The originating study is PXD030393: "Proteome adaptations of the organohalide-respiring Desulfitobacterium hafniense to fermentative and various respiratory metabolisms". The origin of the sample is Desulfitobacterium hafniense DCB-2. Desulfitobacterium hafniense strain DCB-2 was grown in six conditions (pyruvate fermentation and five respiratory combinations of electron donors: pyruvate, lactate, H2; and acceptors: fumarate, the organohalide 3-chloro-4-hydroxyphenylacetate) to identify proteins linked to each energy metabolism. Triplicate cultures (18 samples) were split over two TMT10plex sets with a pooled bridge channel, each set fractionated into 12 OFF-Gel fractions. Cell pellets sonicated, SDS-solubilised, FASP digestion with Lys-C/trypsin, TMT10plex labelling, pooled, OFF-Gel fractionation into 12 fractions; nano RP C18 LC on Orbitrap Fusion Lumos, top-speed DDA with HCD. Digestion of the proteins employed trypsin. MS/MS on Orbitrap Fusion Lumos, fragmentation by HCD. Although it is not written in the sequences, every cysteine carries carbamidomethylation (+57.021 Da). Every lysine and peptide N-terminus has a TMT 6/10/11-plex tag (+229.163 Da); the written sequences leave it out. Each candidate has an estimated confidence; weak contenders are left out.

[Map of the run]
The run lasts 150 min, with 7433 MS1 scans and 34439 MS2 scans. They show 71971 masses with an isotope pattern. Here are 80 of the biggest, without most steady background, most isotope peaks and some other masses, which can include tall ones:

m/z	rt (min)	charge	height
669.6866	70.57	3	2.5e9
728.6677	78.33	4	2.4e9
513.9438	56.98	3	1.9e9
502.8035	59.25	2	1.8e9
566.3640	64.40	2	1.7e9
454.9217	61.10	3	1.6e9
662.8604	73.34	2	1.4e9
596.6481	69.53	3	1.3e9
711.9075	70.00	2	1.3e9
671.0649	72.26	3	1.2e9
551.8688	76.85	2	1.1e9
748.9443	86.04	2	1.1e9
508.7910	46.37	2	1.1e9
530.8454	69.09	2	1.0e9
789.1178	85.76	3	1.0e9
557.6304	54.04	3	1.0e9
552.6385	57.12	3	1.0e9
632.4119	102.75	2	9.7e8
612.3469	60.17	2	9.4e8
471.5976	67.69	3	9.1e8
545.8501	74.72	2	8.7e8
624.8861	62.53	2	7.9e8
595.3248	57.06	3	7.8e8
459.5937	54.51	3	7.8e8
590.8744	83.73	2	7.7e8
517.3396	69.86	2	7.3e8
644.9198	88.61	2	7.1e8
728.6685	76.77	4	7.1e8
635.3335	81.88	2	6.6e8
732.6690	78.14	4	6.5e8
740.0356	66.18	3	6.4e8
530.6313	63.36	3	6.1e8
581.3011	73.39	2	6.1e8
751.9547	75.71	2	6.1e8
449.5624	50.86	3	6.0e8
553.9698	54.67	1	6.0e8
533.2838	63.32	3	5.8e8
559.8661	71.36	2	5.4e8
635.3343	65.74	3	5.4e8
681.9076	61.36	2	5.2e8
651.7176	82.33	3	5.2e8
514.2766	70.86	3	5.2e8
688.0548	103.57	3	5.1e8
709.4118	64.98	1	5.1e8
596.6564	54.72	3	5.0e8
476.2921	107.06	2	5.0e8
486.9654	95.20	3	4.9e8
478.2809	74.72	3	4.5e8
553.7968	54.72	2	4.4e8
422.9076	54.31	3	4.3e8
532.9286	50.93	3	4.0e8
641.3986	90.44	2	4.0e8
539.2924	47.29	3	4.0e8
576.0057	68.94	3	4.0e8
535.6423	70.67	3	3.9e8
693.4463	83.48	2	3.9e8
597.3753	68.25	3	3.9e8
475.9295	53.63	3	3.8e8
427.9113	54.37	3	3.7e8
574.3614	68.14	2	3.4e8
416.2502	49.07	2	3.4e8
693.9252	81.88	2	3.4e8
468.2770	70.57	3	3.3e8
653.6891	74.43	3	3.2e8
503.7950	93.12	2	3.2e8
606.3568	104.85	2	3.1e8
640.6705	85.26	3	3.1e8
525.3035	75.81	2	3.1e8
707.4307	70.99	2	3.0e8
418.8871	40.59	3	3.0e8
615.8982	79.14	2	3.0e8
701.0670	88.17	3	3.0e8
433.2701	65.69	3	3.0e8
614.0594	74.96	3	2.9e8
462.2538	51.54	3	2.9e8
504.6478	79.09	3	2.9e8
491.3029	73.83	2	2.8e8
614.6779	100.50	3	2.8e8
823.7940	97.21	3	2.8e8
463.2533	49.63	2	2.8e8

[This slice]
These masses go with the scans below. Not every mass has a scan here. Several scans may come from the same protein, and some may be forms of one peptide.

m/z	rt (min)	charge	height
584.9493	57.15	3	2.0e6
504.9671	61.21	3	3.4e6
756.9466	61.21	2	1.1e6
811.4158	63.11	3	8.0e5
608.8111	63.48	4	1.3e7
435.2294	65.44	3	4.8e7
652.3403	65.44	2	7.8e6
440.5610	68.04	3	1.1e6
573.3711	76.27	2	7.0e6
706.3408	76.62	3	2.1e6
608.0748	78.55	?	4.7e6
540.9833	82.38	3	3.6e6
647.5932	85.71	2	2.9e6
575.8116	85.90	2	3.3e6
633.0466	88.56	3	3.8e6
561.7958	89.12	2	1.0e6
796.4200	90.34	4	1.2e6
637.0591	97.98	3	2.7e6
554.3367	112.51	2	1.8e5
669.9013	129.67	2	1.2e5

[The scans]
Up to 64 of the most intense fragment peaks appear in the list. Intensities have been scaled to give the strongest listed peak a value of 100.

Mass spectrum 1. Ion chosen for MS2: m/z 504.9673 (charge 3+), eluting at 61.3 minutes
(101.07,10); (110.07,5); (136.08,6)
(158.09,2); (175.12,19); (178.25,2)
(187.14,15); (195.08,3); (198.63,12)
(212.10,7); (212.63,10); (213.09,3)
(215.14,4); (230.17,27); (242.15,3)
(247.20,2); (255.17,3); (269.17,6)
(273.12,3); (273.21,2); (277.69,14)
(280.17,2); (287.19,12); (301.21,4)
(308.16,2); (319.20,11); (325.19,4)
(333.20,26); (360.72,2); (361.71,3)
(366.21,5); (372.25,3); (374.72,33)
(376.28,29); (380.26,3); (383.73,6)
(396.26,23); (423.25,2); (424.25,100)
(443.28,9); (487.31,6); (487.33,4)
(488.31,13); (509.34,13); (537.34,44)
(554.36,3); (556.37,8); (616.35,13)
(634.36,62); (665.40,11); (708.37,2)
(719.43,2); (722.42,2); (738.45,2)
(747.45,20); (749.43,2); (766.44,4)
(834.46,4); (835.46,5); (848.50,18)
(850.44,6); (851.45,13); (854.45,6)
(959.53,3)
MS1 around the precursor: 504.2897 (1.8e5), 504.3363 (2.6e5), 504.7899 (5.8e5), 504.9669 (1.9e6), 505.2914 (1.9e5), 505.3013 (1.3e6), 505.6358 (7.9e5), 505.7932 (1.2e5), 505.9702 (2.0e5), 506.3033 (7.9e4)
Marked peaks:
376.28	y1+
634.36	y3+
747.45	y4+
848.50	y5+
287.19	b1+
424.25	b2+
212.63	b2++
537.34	b3+
269.17	b3++
665.40	b4+
333.20	b4++
766.44	b5+
383.73	b5++
487.31	y2-H2O+
616.35	y3-H2O+
959.53	y6-NH3+
374.72	b5-H2O++
396.26	a2+
509.34	a3+
738.45	a5+
187.14	internal TI-CO
215.14	internal TI
242.15	internal LQ
101.07	immonium Q
110.07	immonium H
230.17	tag ion
Interpretation: GHLQTIEEK [99%]
From: LexA repressor (lexA, B8FWD3)

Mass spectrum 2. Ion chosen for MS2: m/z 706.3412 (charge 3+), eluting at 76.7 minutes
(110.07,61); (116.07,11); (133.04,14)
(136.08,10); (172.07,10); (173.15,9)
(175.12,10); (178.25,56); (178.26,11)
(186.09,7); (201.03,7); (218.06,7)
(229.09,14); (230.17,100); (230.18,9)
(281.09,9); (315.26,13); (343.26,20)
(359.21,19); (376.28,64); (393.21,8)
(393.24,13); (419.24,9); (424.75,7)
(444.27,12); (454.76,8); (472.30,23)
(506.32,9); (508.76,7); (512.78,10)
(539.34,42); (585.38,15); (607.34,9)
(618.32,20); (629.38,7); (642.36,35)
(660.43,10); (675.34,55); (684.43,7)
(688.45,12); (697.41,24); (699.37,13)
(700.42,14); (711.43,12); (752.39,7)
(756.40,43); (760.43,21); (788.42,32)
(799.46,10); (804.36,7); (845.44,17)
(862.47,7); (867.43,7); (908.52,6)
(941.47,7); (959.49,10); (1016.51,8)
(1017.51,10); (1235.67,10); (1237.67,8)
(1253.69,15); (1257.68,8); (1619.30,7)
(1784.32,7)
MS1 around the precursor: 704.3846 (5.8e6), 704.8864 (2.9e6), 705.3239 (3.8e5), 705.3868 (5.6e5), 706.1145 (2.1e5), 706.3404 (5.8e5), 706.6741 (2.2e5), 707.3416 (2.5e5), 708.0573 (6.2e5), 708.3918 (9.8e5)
Marked peaks:
376.28	y1+
539.34	y2+
699.37	y3+
756.40	y4+
941.47	y6+
343.26	b1+
618.32	b3+
675.34	b4+
788.42	b5+
845.44	b6+
959.49	b7+
1016.51	b8+
867.43	y5-NH3+
315.26	a1+
760.43	a5+
229.09	internal GNG
133.04	immonium C(cam)
136.08	immonium Y
230.17	tag ion
1017.51	b8+ M+1
Interpretation: LCDGLGNGCGQGCYK [99%]
From: UPF0251 protein Dhaf_1981 (Dhaf_1981, B8FRA6) (or a close relative)

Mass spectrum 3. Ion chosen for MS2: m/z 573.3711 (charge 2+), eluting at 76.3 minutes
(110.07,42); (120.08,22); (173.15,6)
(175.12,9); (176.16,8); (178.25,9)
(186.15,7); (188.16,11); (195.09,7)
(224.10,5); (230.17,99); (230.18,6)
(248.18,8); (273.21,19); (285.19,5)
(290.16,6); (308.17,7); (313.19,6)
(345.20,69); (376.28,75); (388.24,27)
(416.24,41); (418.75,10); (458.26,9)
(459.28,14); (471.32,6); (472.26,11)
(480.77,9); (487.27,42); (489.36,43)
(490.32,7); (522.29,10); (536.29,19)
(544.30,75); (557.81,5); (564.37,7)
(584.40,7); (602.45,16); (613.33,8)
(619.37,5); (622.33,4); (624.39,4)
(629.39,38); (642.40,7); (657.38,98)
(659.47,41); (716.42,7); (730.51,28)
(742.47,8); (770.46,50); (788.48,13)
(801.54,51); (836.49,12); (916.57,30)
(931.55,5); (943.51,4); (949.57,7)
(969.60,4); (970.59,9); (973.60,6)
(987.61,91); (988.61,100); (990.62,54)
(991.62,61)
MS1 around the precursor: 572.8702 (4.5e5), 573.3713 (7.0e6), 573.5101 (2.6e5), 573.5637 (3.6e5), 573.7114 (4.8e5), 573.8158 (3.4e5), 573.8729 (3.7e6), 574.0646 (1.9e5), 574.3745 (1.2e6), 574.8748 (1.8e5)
Marked peaks:
376.28	y1+
489.36	y2+
602.45	y3+
659.47	y4+
730.51	y5+
801.54	y6+
345.20	b1+
416.24	b2+
487.27	b3+
544.30	b4+
657.38	b5+
770.46	b6+
388.24	a2+
459.28	a3+
629.39	a5+
742.47	a6+
564.37	prec-H2O++
313.19	internal AAGL
230.17	tag ion
Interpretation: DAAGLIK [99%]
From: Uncharacterized protein (Dhaf_0992, B8FYG5)

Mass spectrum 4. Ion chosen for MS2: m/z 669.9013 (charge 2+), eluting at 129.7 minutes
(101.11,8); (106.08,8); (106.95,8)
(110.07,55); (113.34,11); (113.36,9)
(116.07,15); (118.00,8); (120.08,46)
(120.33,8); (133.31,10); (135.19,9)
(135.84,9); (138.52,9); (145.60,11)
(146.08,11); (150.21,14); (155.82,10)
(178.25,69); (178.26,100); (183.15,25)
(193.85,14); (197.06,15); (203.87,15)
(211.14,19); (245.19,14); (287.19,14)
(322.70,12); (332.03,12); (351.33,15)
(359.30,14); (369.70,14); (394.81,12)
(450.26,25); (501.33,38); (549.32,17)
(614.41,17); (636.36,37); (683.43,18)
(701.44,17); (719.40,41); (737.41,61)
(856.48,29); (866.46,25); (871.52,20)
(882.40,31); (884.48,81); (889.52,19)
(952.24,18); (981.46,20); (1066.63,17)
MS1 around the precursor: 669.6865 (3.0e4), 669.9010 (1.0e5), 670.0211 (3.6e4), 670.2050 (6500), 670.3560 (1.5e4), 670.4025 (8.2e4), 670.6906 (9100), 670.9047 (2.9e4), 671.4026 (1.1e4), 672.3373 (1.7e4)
Marked peaks:
245.19	y2+
287.19	b1+
450.26	b2+
549.32	b3+
636.36	b4+
737.41	b5+
884.48	b6+
719.40	b5-H2O+
866.46	b6-H2O+
856.48	a6+
120.08	immonium F
Interpretation: GYVSTFPLLL [99%]
From: Uncharacterized protein (Dhaf_0992, B8FYG5)

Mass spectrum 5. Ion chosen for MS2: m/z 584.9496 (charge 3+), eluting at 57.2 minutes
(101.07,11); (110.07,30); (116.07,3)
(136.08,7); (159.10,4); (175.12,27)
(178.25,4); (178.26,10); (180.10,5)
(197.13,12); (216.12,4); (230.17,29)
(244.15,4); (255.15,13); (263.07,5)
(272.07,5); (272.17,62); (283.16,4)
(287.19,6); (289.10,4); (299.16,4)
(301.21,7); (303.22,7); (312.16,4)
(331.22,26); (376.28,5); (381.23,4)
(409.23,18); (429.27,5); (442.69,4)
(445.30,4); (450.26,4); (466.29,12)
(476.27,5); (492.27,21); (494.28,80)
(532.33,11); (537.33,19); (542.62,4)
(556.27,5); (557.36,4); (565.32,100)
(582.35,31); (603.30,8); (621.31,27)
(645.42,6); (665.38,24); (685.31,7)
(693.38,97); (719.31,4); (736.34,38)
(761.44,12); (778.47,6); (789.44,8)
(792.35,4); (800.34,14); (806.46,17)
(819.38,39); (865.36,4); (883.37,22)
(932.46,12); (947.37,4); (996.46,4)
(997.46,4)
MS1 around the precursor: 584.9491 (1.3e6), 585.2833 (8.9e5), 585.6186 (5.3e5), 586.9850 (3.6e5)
Marked peaks:
175.12	y1+
272.17	y2+
409.23	y3+
556.27	y4+
685.31	y5+
800.34	y6+
947.37	y7+
331.22	b1+
494.28	b2+
565.32	b3+
693.38	b4+
806.46	b5+
255.15	y2-NH3+
492.27	y4-CH4SO+
621.31	y5-CH4SO+
736.34	y6-CH4SO+
883.37	y7-CH4SO+
996.46	y8-CH4SO+
476.27	b2-H2O+
789.44	b5-NH3+
303.22	a1+
466.29	a2+
537.33	a3+
665.38	a4+
778.47	a5+
263.07	internal M[Oxidation]D
101.07	immonium Q
110.07	immonium H
136.08	immonium Y
230.17	tag ion
997.46	y8-CH4SO+ M+1
Interpretation: TYAQIM[Oxidation]DEM[Oxidation]HPR [99%]
From: Uncharacterized protein (Dhaf_0564, B8FUY5)

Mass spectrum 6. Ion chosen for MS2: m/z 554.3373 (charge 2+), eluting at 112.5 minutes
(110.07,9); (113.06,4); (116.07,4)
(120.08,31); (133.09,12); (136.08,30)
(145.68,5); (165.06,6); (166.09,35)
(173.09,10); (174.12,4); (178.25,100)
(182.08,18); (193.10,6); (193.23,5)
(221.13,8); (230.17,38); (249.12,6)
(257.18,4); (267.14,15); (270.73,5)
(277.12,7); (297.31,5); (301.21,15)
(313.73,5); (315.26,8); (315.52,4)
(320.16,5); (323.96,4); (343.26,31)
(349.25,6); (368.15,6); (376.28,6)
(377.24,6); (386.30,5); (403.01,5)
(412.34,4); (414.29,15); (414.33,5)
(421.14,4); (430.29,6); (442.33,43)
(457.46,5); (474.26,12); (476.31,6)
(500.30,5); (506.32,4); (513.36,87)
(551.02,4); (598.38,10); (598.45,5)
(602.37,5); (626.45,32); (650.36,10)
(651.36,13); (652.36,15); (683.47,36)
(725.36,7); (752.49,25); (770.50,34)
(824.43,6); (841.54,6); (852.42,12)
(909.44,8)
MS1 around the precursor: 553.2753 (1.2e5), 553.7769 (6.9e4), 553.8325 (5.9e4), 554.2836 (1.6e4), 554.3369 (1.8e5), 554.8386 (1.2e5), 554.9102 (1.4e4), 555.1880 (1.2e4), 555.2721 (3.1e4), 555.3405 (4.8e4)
Marked peaks:
166.09	y1+
267.14	y2+
343.26	b1+
442.33	b2+
513.36	b3+
626.45	b4+
683.47	b5+
770.50	b6+
841.54	b7+
249.12	y2-H2O+
320.16	y3-H2O+
752.49	b6-H2O+
315.26	a1+
414.33	a2+
598.45	a4+
173.09	internal AT
120.08	immonium F
230.17	tag ion
Interpretation: LVAIGSATF [99%]
From: Thioesterase superfamily protein (Dhaf_2942, B8FYP2)

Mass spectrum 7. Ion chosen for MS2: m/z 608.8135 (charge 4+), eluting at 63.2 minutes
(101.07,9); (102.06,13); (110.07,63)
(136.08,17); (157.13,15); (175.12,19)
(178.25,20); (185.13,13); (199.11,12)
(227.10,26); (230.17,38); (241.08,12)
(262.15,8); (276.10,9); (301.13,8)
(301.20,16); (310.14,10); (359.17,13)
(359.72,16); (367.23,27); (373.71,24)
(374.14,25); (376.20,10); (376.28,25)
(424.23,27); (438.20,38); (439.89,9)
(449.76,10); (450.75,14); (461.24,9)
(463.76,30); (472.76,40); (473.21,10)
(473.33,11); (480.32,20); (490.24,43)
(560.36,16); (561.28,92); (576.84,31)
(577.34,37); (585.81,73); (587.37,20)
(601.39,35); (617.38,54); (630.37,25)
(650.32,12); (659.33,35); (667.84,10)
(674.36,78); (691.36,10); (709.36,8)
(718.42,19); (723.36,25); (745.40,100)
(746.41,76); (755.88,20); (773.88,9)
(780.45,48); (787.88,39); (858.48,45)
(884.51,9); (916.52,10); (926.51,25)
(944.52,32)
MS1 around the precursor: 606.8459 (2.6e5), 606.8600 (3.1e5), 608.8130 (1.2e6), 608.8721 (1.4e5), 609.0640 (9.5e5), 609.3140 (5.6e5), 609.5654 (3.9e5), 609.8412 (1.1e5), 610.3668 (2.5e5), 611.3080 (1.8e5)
Marked peaks:
175.12	y1+
262.15	y2+
376.20	y3+
490.24	y4+
561.28	y5+
674.36	y6+
745.40	y7+
858.48	y8+
367.23	b1+
480.32	b2+
746.41	b4+
373.71	b4++
944.52	b6+
472.76	b6++
585.81	b8++
659.33	b9++
439.89	b9+++
723.36	b10++
787.88	b11++
359.17	y3-NH3+
473.21	y4-NH3+
926.51	b6-H2O+
463.76	b6-H2O++
650.32	b9-H2O++
718.42	a4+
916.52	a6+
157.13	internal LA-CO
185.13	internal LA
199.11	internal PT
227.10	internal PE
276.10	internal M[Oxidation]Q
374.14	internal PEM[Oxidation]
101.07	immonium Q
102.06	immonium E
110.07	immonium H
230.17	tag ion
Interpretation: HIEHPTPEM[Oxidation]QELALANNSR [99%]
From: DUF4116 domain-containing protein (Dhaf_2043, B8FRU2)

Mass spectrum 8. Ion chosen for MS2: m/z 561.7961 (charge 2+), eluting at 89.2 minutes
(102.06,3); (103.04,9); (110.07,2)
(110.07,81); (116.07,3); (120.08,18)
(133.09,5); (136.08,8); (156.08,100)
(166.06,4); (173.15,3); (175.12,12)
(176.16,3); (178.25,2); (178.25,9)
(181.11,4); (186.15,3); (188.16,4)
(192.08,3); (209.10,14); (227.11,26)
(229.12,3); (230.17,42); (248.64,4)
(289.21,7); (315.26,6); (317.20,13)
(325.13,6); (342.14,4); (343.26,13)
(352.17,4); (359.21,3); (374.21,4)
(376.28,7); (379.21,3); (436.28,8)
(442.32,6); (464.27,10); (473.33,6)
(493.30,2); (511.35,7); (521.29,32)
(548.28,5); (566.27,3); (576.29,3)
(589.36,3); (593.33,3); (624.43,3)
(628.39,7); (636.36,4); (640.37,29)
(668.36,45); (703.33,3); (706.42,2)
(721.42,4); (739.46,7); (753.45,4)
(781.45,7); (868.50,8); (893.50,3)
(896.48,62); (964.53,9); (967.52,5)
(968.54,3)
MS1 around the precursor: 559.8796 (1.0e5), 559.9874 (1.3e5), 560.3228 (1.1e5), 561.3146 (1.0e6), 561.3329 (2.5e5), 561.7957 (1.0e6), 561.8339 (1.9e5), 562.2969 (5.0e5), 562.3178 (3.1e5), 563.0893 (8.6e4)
Marked peaks:
156.08	y1+
227.11	y2+
342.14	y3+
317.20	b1+
464.27	b2+
521.29	b3+
668.36	b4+
781.45	b5+
896.48	b6+
967.52	b7+
209.10	y2-H2O+
289.21	a1+
436.28	a2+
493.30	a3+
640.37	a4+
753.45	a5+
229.12	internal ID
352.17	internal FGF
110.07	immonium H
120.08	immonium F
230.17	tag ion
Interpretation: SFGFIDAH [99%]
From: Chromosome segregation ATPase-like protein (Dhaf_2035, B8FRF7)

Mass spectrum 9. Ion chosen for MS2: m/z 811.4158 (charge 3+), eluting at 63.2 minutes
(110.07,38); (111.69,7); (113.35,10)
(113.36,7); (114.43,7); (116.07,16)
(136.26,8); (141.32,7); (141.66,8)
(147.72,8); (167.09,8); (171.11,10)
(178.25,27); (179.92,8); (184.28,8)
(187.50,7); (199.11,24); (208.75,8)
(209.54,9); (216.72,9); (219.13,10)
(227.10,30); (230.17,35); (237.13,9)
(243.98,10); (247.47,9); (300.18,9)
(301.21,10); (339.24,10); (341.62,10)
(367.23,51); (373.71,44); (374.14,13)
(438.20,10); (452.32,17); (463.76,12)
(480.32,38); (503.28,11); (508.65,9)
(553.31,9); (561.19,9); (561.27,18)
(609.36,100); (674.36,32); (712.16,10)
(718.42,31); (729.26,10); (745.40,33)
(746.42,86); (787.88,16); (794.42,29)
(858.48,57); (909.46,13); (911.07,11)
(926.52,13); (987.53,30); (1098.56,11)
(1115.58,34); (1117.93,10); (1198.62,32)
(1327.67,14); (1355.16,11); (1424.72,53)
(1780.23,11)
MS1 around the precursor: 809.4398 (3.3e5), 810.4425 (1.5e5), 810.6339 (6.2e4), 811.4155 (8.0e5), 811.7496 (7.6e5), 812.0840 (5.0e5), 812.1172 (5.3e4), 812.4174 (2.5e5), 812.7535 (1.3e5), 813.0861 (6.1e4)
The same neutral mass as scan 7, in a different charge state and at about the same time. Recurring here: that scan's b2+, b4+, b4++, b11++, y5+, y6+, y7+ and y8+.
Marked peaks:
561.27	y5+
674.36	y6+
745.40	y7+
858.48	y8+
987.53	y9+
1115.58	y10+
367.23	b1+
480.32	b2+
609.36	b3+
746.42	b4+
373.71	b4++
787.88	b11++
1098.56	y10-NH3+
1198.62	y11-CH4SO+
1327.67	y12-CH4SO+
1424.72	y13-CH4SO+
926.52	b6-H2O+
463.76	b6-H2O++
339.24	a1+
452.32	a2+
718.42	a4+
171.11	internal PT-CO
199.11	internal PT
227.10	internal PE
374.14	internal PEM[Oxidation]
110.07	immonium H
230.17	tag ion
Interpretation: HIEHPTPEM[Oxidation]QELALANNSR [99%]
From: DUF4116 domain-containing protein (Dhaf_2043, B8FRU2)

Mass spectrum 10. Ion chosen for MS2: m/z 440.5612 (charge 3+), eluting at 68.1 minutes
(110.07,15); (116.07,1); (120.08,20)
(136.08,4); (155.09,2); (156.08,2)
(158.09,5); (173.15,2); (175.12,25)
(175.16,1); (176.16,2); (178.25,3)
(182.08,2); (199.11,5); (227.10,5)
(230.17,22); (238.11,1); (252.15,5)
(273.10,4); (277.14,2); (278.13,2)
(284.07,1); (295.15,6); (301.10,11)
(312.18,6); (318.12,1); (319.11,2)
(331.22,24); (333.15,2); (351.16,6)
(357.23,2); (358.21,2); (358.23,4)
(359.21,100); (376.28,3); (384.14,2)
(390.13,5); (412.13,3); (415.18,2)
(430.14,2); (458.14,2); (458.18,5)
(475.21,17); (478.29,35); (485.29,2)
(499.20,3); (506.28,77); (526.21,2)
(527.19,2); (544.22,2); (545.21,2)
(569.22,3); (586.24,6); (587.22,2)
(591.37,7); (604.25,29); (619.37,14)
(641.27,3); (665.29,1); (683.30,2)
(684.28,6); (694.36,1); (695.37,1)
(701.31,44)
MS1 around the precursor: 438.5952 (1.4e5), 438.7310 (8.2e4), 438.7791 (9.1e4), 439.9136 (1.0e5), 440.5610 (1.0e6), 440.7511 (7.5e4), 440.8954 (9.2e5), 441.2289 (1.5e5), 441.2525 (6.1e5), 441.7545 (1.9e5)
Marked peaks:
175.12	y1+
312.18	y2+
475.21	y3+
238.11	y3++
604.25	y4+
701.31	y5+
351.16	y5++
359.21	b1+
506.28	b2+
619.37	b3+
158.09	y1-NH3+
295.15	y2-NH3+
458.18	y3-NH3+
586.24	y4-H2O+
587.22	y4-NH3+
683.30	y5-H2O+
684.28	y5-NH3+
331.22	a1+
478.29	a2+
591.37	a3+
199.11	internal PE-CO
227.10	internal PE
273.10	internal M[Dioxidation]H-CO
301.10	internal M[Dioxidation]H
358.21	internal FLP
390.13	internal PEM[Dioxidation]
412.13	internal EM[Dioxidation]H-H2O
430.14	internal EM[Dioxidation]H
527.19	internal PEM[Dioxidation]H
110.07	immonium H
120.08	immonium F
230.17	tag ion
Interpretation: EFLPEM[Dioxidation]HR [90%]
From: Oligopeptidase F (Dhaf_3050, B8G012)

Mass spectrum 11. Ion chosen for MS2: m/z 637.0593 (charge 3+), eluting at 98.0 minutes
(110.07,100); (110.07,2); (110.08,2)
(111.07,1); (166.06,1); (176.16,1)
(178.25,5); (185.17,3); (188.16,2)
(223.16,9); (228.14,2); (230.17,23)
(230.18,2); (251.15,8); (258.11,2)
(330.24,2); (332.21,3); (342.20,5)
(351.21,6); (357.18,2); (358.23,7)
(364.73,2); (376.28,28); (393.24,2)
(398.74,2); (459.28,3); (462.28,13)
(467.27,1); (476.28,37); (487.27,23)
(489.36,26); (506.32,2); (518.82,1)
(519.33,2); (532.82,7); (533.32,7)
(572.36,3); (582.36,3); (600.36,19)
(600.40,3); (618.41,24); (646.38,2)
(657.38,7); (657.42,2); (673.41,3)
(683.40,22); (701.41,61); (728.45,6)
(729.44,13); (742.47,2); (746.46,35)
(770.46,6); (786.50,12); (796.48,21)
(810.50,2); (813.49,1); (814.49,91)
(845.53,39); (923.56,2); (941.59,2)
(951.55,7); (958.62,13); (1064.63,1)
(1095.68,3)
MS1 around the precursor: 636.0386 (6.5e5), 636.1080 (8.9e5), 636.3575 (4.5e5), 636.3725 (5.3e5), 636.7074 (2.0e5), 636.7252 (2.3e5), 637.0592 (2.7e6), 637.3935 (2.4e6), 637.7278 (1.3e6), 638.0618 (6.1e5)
Marked peaks:
376.28	y1+
489.36	y2+
618.41	y3+
746.46	y4+
845.53	y5+
958.62	y6+
1095.68	y7+
358.23	b1+
487.27	b2+
600.36	b3+
701.41	b4+
814.49	b5+
951.55	b6+
476.28	b6++
1064.63	b7+
532.82	b7++
582.36	b8++
646.38	b9++
600.40	y3-H2O+
728.45	y4-H2O+
729.44	y4-NH3+
364.73	y4-H2O++
941.59	y6-NH3+
683.40	b4-H2O+
796.48	b5-H2O+
467.27	b6-H2O++
330.24	a1+
459.28	a2+
572.36	a3+
673.41	a4+
786.50	a5+
923.56	a6+
223.16	internal LH-CO
228.14	internal VQ
251.15	internal LH
258.11	internal QE
357.18	internal VQE
110.07	immonium H
230.17	tag ion
533.32	b7++ M+1
Interpretation: QEITLHLVQELK [99%]
From: L-seryl-tRNA(Sec) selenium transferase (selA, B8FUK2)

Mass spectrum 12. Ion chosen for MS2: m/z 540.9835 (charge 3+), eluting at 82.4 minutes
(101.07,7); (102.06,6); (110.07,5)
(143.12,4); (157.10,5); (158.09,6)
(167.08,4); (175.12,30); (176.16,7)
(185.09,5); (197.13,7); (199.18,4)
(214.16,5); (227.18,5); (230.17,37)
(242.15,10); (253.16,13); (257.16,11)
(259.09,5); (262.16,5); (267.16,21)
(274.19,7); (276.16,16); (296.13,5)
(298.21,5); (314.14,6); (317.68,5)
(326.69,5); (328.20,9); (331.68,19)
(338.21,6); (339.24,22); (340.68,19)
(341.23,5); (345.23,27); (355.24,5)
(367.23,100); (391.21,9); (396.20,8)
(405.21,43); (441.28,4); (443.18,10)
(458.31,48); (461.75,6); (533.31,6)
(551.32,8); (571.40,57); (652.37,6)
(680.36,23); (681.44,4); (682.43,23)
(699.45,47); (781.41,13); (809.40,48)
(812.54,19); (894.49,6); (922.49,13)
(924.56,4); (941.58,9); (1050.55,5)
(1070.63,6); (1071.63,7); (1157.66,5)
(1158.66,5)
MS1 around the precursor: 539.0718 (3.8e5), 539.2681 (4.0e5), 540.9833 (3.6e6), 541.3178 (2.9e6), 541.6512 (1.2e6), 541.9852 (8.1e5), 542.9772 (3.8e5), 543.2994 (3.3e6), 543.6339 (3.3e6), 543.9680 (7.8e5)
Marked peaks:
175.12	y1+
274.19	y2+
345.23	y3+
458.31	y4+
571.40	y5+
699.45	y6+
812.54	y7+
941.58	y8+
1070.63	y9+
1157.66	y10+
367.23	b1+
551.32	b3+
276.16	b3++
680.36	b4+
340.68	b4++
809.40	b5+
405.21	b5++
922.49	b6+
461.75	b6++
1050.55	b7+
158.09	y1-NH3+
257.16	y2-NH3+
328.20	y3-NH3+
441.28	y4-NH3+
682.43	y6-NH3+
924.56	y8-NH3+
533.31	b3-H2O+
267.16	b3-H2O++
331.68	b4-H2O++
396.20	b5-H2O++
339.24	a1+
652.37	a4+
781.41	a5+
894.49	a6+
157.10	internal PS-CO
167.08	internal PS-H2O
185.09	internal PS
199.18	internal LL-CO
214.16	internal LQ-CO
227.18	internal LL
242.15	internal LQ
259.09	internal EE
296.13	internal PSE-H2O
298.21	internal LLA
314.14	internal PSE
355.24	internal LQL
443.18	internal PSEE
101.07	immonium Q
102.06	immonium E
110.07	immonium H
230.17	tag ion
1071.63	y9+ M+1
1158.66	y10+ M+1
Interpretation: HPSEELQLLAVR [99%]
From: DUF4116 domain-containing protein (Dhaf_2043, B8FRU2)

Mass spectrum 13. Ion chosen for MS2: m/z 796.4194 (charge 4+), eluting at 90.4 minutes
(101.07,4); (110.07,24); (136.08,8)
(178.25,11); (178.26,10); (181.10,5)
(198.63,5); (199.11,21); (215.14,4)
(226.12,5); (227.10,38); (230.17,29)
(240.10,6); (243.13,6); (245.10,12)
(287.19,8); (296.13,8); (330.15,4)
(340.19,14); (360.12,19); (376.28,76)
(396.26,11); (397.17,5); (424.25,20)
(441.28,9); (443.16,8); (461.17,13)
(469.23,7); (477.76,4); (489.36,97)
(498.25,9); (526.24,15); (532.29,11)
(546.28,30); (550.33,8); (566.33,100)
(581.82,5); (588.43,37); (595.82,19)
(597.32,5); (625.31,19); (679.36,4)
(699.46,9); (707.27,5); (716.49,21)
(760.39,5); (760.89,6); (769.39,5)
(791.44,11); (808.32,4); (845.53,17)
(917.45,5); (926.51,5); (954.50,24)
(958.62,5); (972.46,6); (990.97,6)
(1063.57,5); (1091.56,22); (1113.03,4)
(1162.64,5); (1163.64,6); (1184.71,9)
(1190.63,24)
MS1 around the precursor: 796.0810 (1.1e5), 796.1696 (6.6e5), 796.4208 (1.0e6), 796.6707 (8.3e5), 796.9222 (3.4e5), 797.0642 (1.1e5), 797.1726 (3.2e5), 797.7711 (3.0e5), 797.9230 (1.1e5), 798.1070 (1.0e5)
Marked peaks: no assignments
Interpretation: unassigned

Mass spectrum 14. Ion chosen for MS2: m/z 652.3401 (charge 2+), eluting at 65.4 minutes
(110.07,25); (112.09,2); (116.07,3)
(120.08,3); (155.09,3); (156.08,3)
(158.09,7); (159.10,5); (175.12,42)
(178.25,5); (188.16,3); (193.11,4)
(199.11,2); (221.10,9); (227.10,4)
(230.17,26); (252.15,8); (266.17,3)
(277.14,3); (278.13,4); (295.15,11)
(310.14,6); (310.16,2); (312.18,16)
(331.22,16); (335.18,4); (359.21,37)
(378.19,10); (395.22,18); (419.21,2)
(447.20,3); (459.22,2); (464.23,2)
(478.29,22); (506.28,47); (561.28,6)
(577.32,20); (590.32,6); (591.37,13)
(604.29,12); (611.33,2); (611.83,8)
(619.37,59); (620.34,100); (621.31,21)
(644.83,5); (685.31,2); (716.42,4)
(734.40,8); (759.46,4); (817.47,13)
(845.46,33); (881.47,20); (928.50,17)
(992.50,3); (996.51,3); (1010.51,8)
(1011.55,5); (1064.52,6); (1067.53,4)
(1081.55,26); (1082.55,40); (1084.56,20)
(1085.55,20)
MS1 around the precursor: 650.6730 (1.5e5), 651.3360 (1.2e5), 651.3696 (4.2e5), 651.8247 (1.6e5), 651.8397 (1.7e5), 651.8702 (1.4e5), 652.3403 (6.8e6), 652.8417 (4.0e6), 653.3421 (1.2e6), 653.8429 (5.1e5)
Compared with scan 10, this peptide measures about 16.00 Da lighter. The peaks in common include scan 10's b1+, b2+, b3+, y1+ and y2+. Shifted by that mass: scan 10's y3+ to 459.22, y5+ to 685.31.
Marked peaks:
175.12	y1+
312.18	y2+
459.22	y3+
685.31	y5+
359.21	b1+
506.28	b2+
619.37	b3+
716.42	b4+
845.46	b5+
992.50	b6+
158.09	y1-NH3+
295.15	y2-NH3+
395.22	y3-CH4SO+
621.31	y5-CH4SO+
734.40	y6-CH4SO+
881.47	y7-CH4SO+
464.23	y7-H2O++
928.50	b6-CH4SO+
331.22	a1+
478.29	a2+
591.37	a3+
817.47	a5+
620.34	prec-CH4SO++
199.11	internal PE-CO
227.10	internal PE
110.07	immonium H
112.09	immonium R-NH3
120.08	immonium F
230.17	tag ion
Interpretation: EFLPEM[Oxidation]HR [99%]
From: Oligopeptidase F (Dhaf_3050, B8G012)

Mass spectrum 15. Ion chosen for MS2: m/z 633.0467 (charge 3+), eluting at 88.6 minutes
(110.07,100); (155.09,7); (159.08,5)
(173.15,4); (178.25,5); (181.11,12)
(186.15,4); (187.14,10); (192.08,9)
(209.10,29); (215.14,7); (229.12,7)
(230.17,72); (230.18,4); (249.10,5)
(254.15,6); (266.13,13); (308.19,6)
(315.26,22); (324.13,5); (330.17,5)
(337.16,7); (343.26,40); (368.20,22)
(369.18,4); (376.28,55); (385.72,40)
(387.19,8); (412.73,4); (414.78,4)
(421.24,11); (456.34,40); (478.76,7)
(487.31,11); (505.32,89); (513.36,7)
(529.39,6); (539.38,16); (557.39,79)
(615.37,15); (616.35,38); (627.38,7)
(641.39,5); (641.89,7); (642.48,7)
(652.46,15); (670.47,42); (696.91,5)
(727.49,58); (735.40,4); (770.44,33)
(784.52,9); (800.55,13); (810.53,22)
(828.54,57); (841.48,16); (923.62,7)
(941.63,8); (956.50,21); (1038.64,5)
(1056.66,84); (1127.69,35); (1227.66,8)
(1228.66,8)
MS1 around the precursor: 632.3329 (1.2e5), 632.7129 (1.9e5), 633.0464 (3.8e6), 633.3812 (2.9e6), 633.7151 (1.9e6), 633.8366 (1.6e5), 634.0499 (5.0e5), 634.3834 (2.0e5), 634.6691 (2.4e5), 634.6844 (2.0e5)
Marked peaks:
376.28	y1+
505.32	y2+
770.44	y4+
385.72	y4++
841.48	y5+
421.24	y5++
956.50	y6+
478.76	y6++
1227.66	y9+
343.26	b1+
456.34	b2+
557.39	b3+
670.47	b4+
727.49	b5+
828.54	b6+
941.63	b7+
1056.66	b8+
1127.69	b9+
696.91	b11++
487.31	y2-H2O+
615.37	y3-H2O+
616.35	y3-NH3+
308.19	y3-H2O++
412.73	y5-NH3++
539.38	b3-H2O+
652.46	b4-H2O+
810.53	b6-H2O+
923.62	b7-H2O+
1038.64	b8-H2O+
315.26	a1+
529.39	a3+
642.48	a4+
800.55	a6+
627.38	prec-NH3+++
159.08	internal GT
181.11	internal AH-CO
187.14	internal LT-CO
209.10	internal AH
215.14	internal LT
229.12	internal ID
266.13	internal HQ
324.13	internal DAH
330.17	internal TID
337.16	internal AHQ
387.19	internal GTID
110.07	immonium H
230.17	tag ion
1228.66	y9+ M+1
Interpretation: ILTIGTIDAHQEK [99%]
From: Chromosome segregation ATPase-like protein (Dhaf_2035, B8FRF7)

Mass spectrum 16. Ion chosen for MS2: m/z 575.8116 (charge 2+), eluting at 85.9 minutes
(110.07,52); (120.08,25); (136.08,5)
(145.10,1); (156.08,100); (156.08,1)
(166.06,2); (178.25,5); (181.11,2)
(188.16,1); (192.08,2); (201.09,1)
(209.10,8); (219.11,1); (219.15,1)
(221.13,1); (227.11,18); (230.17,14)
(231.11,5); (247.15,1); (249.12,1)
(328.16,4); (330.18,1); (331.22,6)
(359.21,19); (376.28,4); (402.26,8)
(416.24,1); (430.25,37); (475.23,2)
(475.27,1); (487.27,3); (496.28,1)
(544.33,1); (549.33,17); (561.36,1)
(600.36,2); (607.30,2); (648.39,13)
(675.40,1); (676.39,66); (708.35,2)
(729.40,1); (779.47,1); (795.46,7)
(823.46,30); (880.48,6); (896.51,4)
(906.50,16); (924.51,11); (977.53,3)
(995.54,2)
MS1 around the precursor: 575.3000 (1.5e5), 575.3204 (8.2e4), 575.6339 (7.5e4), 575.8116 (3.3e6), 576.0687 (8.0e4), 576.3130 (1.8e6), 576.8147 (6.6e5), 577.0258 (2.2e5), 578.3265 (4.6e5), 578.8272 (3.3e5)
Marked peaks:
156.08	y1+
227.11	y2+
328.16	y3+
475.23	y4+
359.21	b1+
430.25	b2+
676.39	b4+
823.46	b5+
924.51	b6+
995.54	b7+
209.10	y2-H2O+
906.50	b6-H2O+
977.53	b7-H2O+
331.22	a1+
402.26	a2+
549.33	a3+
648.39	a4+
795.46	a5+
896.51	a6+
219.11	internal AF
219.15	internal FV-CO
221.13	internal FT-CO
231.11	internal FT-H2O
247.15	internal FV
249.12	internal FT
110.07	immonium H
120.08	immonium F
230.17	tag ion
Interpretation: EAFVFTAH [99%]
From: YcdC (Dhaf_1808, B8FQG2)

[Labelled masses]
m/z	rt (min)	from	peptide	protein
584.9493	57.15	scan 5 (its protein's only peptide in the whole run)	TYAQIM[Oxidation]DEM[Oxidation]HPR	Uncharacterized protein (B8FUY5) (rests on one peptide)
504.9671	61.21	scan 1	GHLQTIEEK	lexA
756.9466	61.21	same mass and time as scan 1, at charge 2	GHLQTIEEK	lexA
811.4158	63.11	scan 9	HIEHPTPEM[Oxidation]QELALANNSR	DUF4116 domain-containing protein (B8FRU2)
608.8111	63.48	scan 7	HIEHPTPEM[Oxidation]QELALANNSR	DUF4116 domain-containing protein (B8FRU2)
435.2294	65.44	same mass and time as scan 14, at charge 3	EFLPEM[Oxidation]HR	Oligopeptidase F (B8G012)
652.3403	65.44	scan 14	EFLPEM[Oxidation]HR	Oligopeptidase F (B8G012)
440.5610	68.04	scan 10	EFLPEM[Dioxidation]HR	Oligopeptidase F (B8G012)
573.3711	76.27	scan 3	DAAGLIK	Uncharacterized protein (B8FYG5)
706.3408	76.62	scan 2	LCDGLGNGCGQGCYK	Dhaf_1981 (or a close relative)
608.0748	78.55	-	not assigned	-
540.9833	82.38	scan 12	HPSEELQLLAVR	DUF4116 domain-containing protein (B8FRU2)
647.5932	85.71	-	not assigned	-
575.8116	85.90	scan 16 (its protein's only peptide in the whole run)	EAFVFTAH	YcdC (B8FQG2) (rests on one peptide)
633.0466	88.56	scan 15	ILTIGTIDAHQEK	Chromosome segregation ATPase-like protein (B8FRF7)
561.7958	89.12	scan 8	SFGFIDAH	Chromosome segregation ATPase-like protein (B8FRF7)
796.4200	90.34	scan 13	not assigned	-
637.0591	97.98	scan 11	QEITLHLVQELK	selA
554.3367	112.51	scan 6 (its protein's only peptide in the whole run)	LVAIGSATF	Thioesterase superfamily protein (B8FYP2) (rests on one peptide)
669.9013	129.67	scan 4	GYVSTFPLLL	Uncharacterized protein (B8FYG5)

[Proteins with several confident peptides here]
- Scans 3 and 4: 2 peptides of Uncharacterized protein (Dhaf_0992, B8FYG5). These scans cover residues 391-400 and 414-420 of its 533 residues.
- Scans 7, 9 and 12: 2 peptides of DUF4116 domain-containing protein (Dhaf_2043, B8FRU2). These scans cover residues 41-59 and 110-121 of its 266 residues.
- Scans 8 and 15: 2 peptides of Chromosome segregation ATPase-like protein (Dhaf_2035, B8FRF7). These scans cover residues 236-248 and 992-999 of its 1370 residues.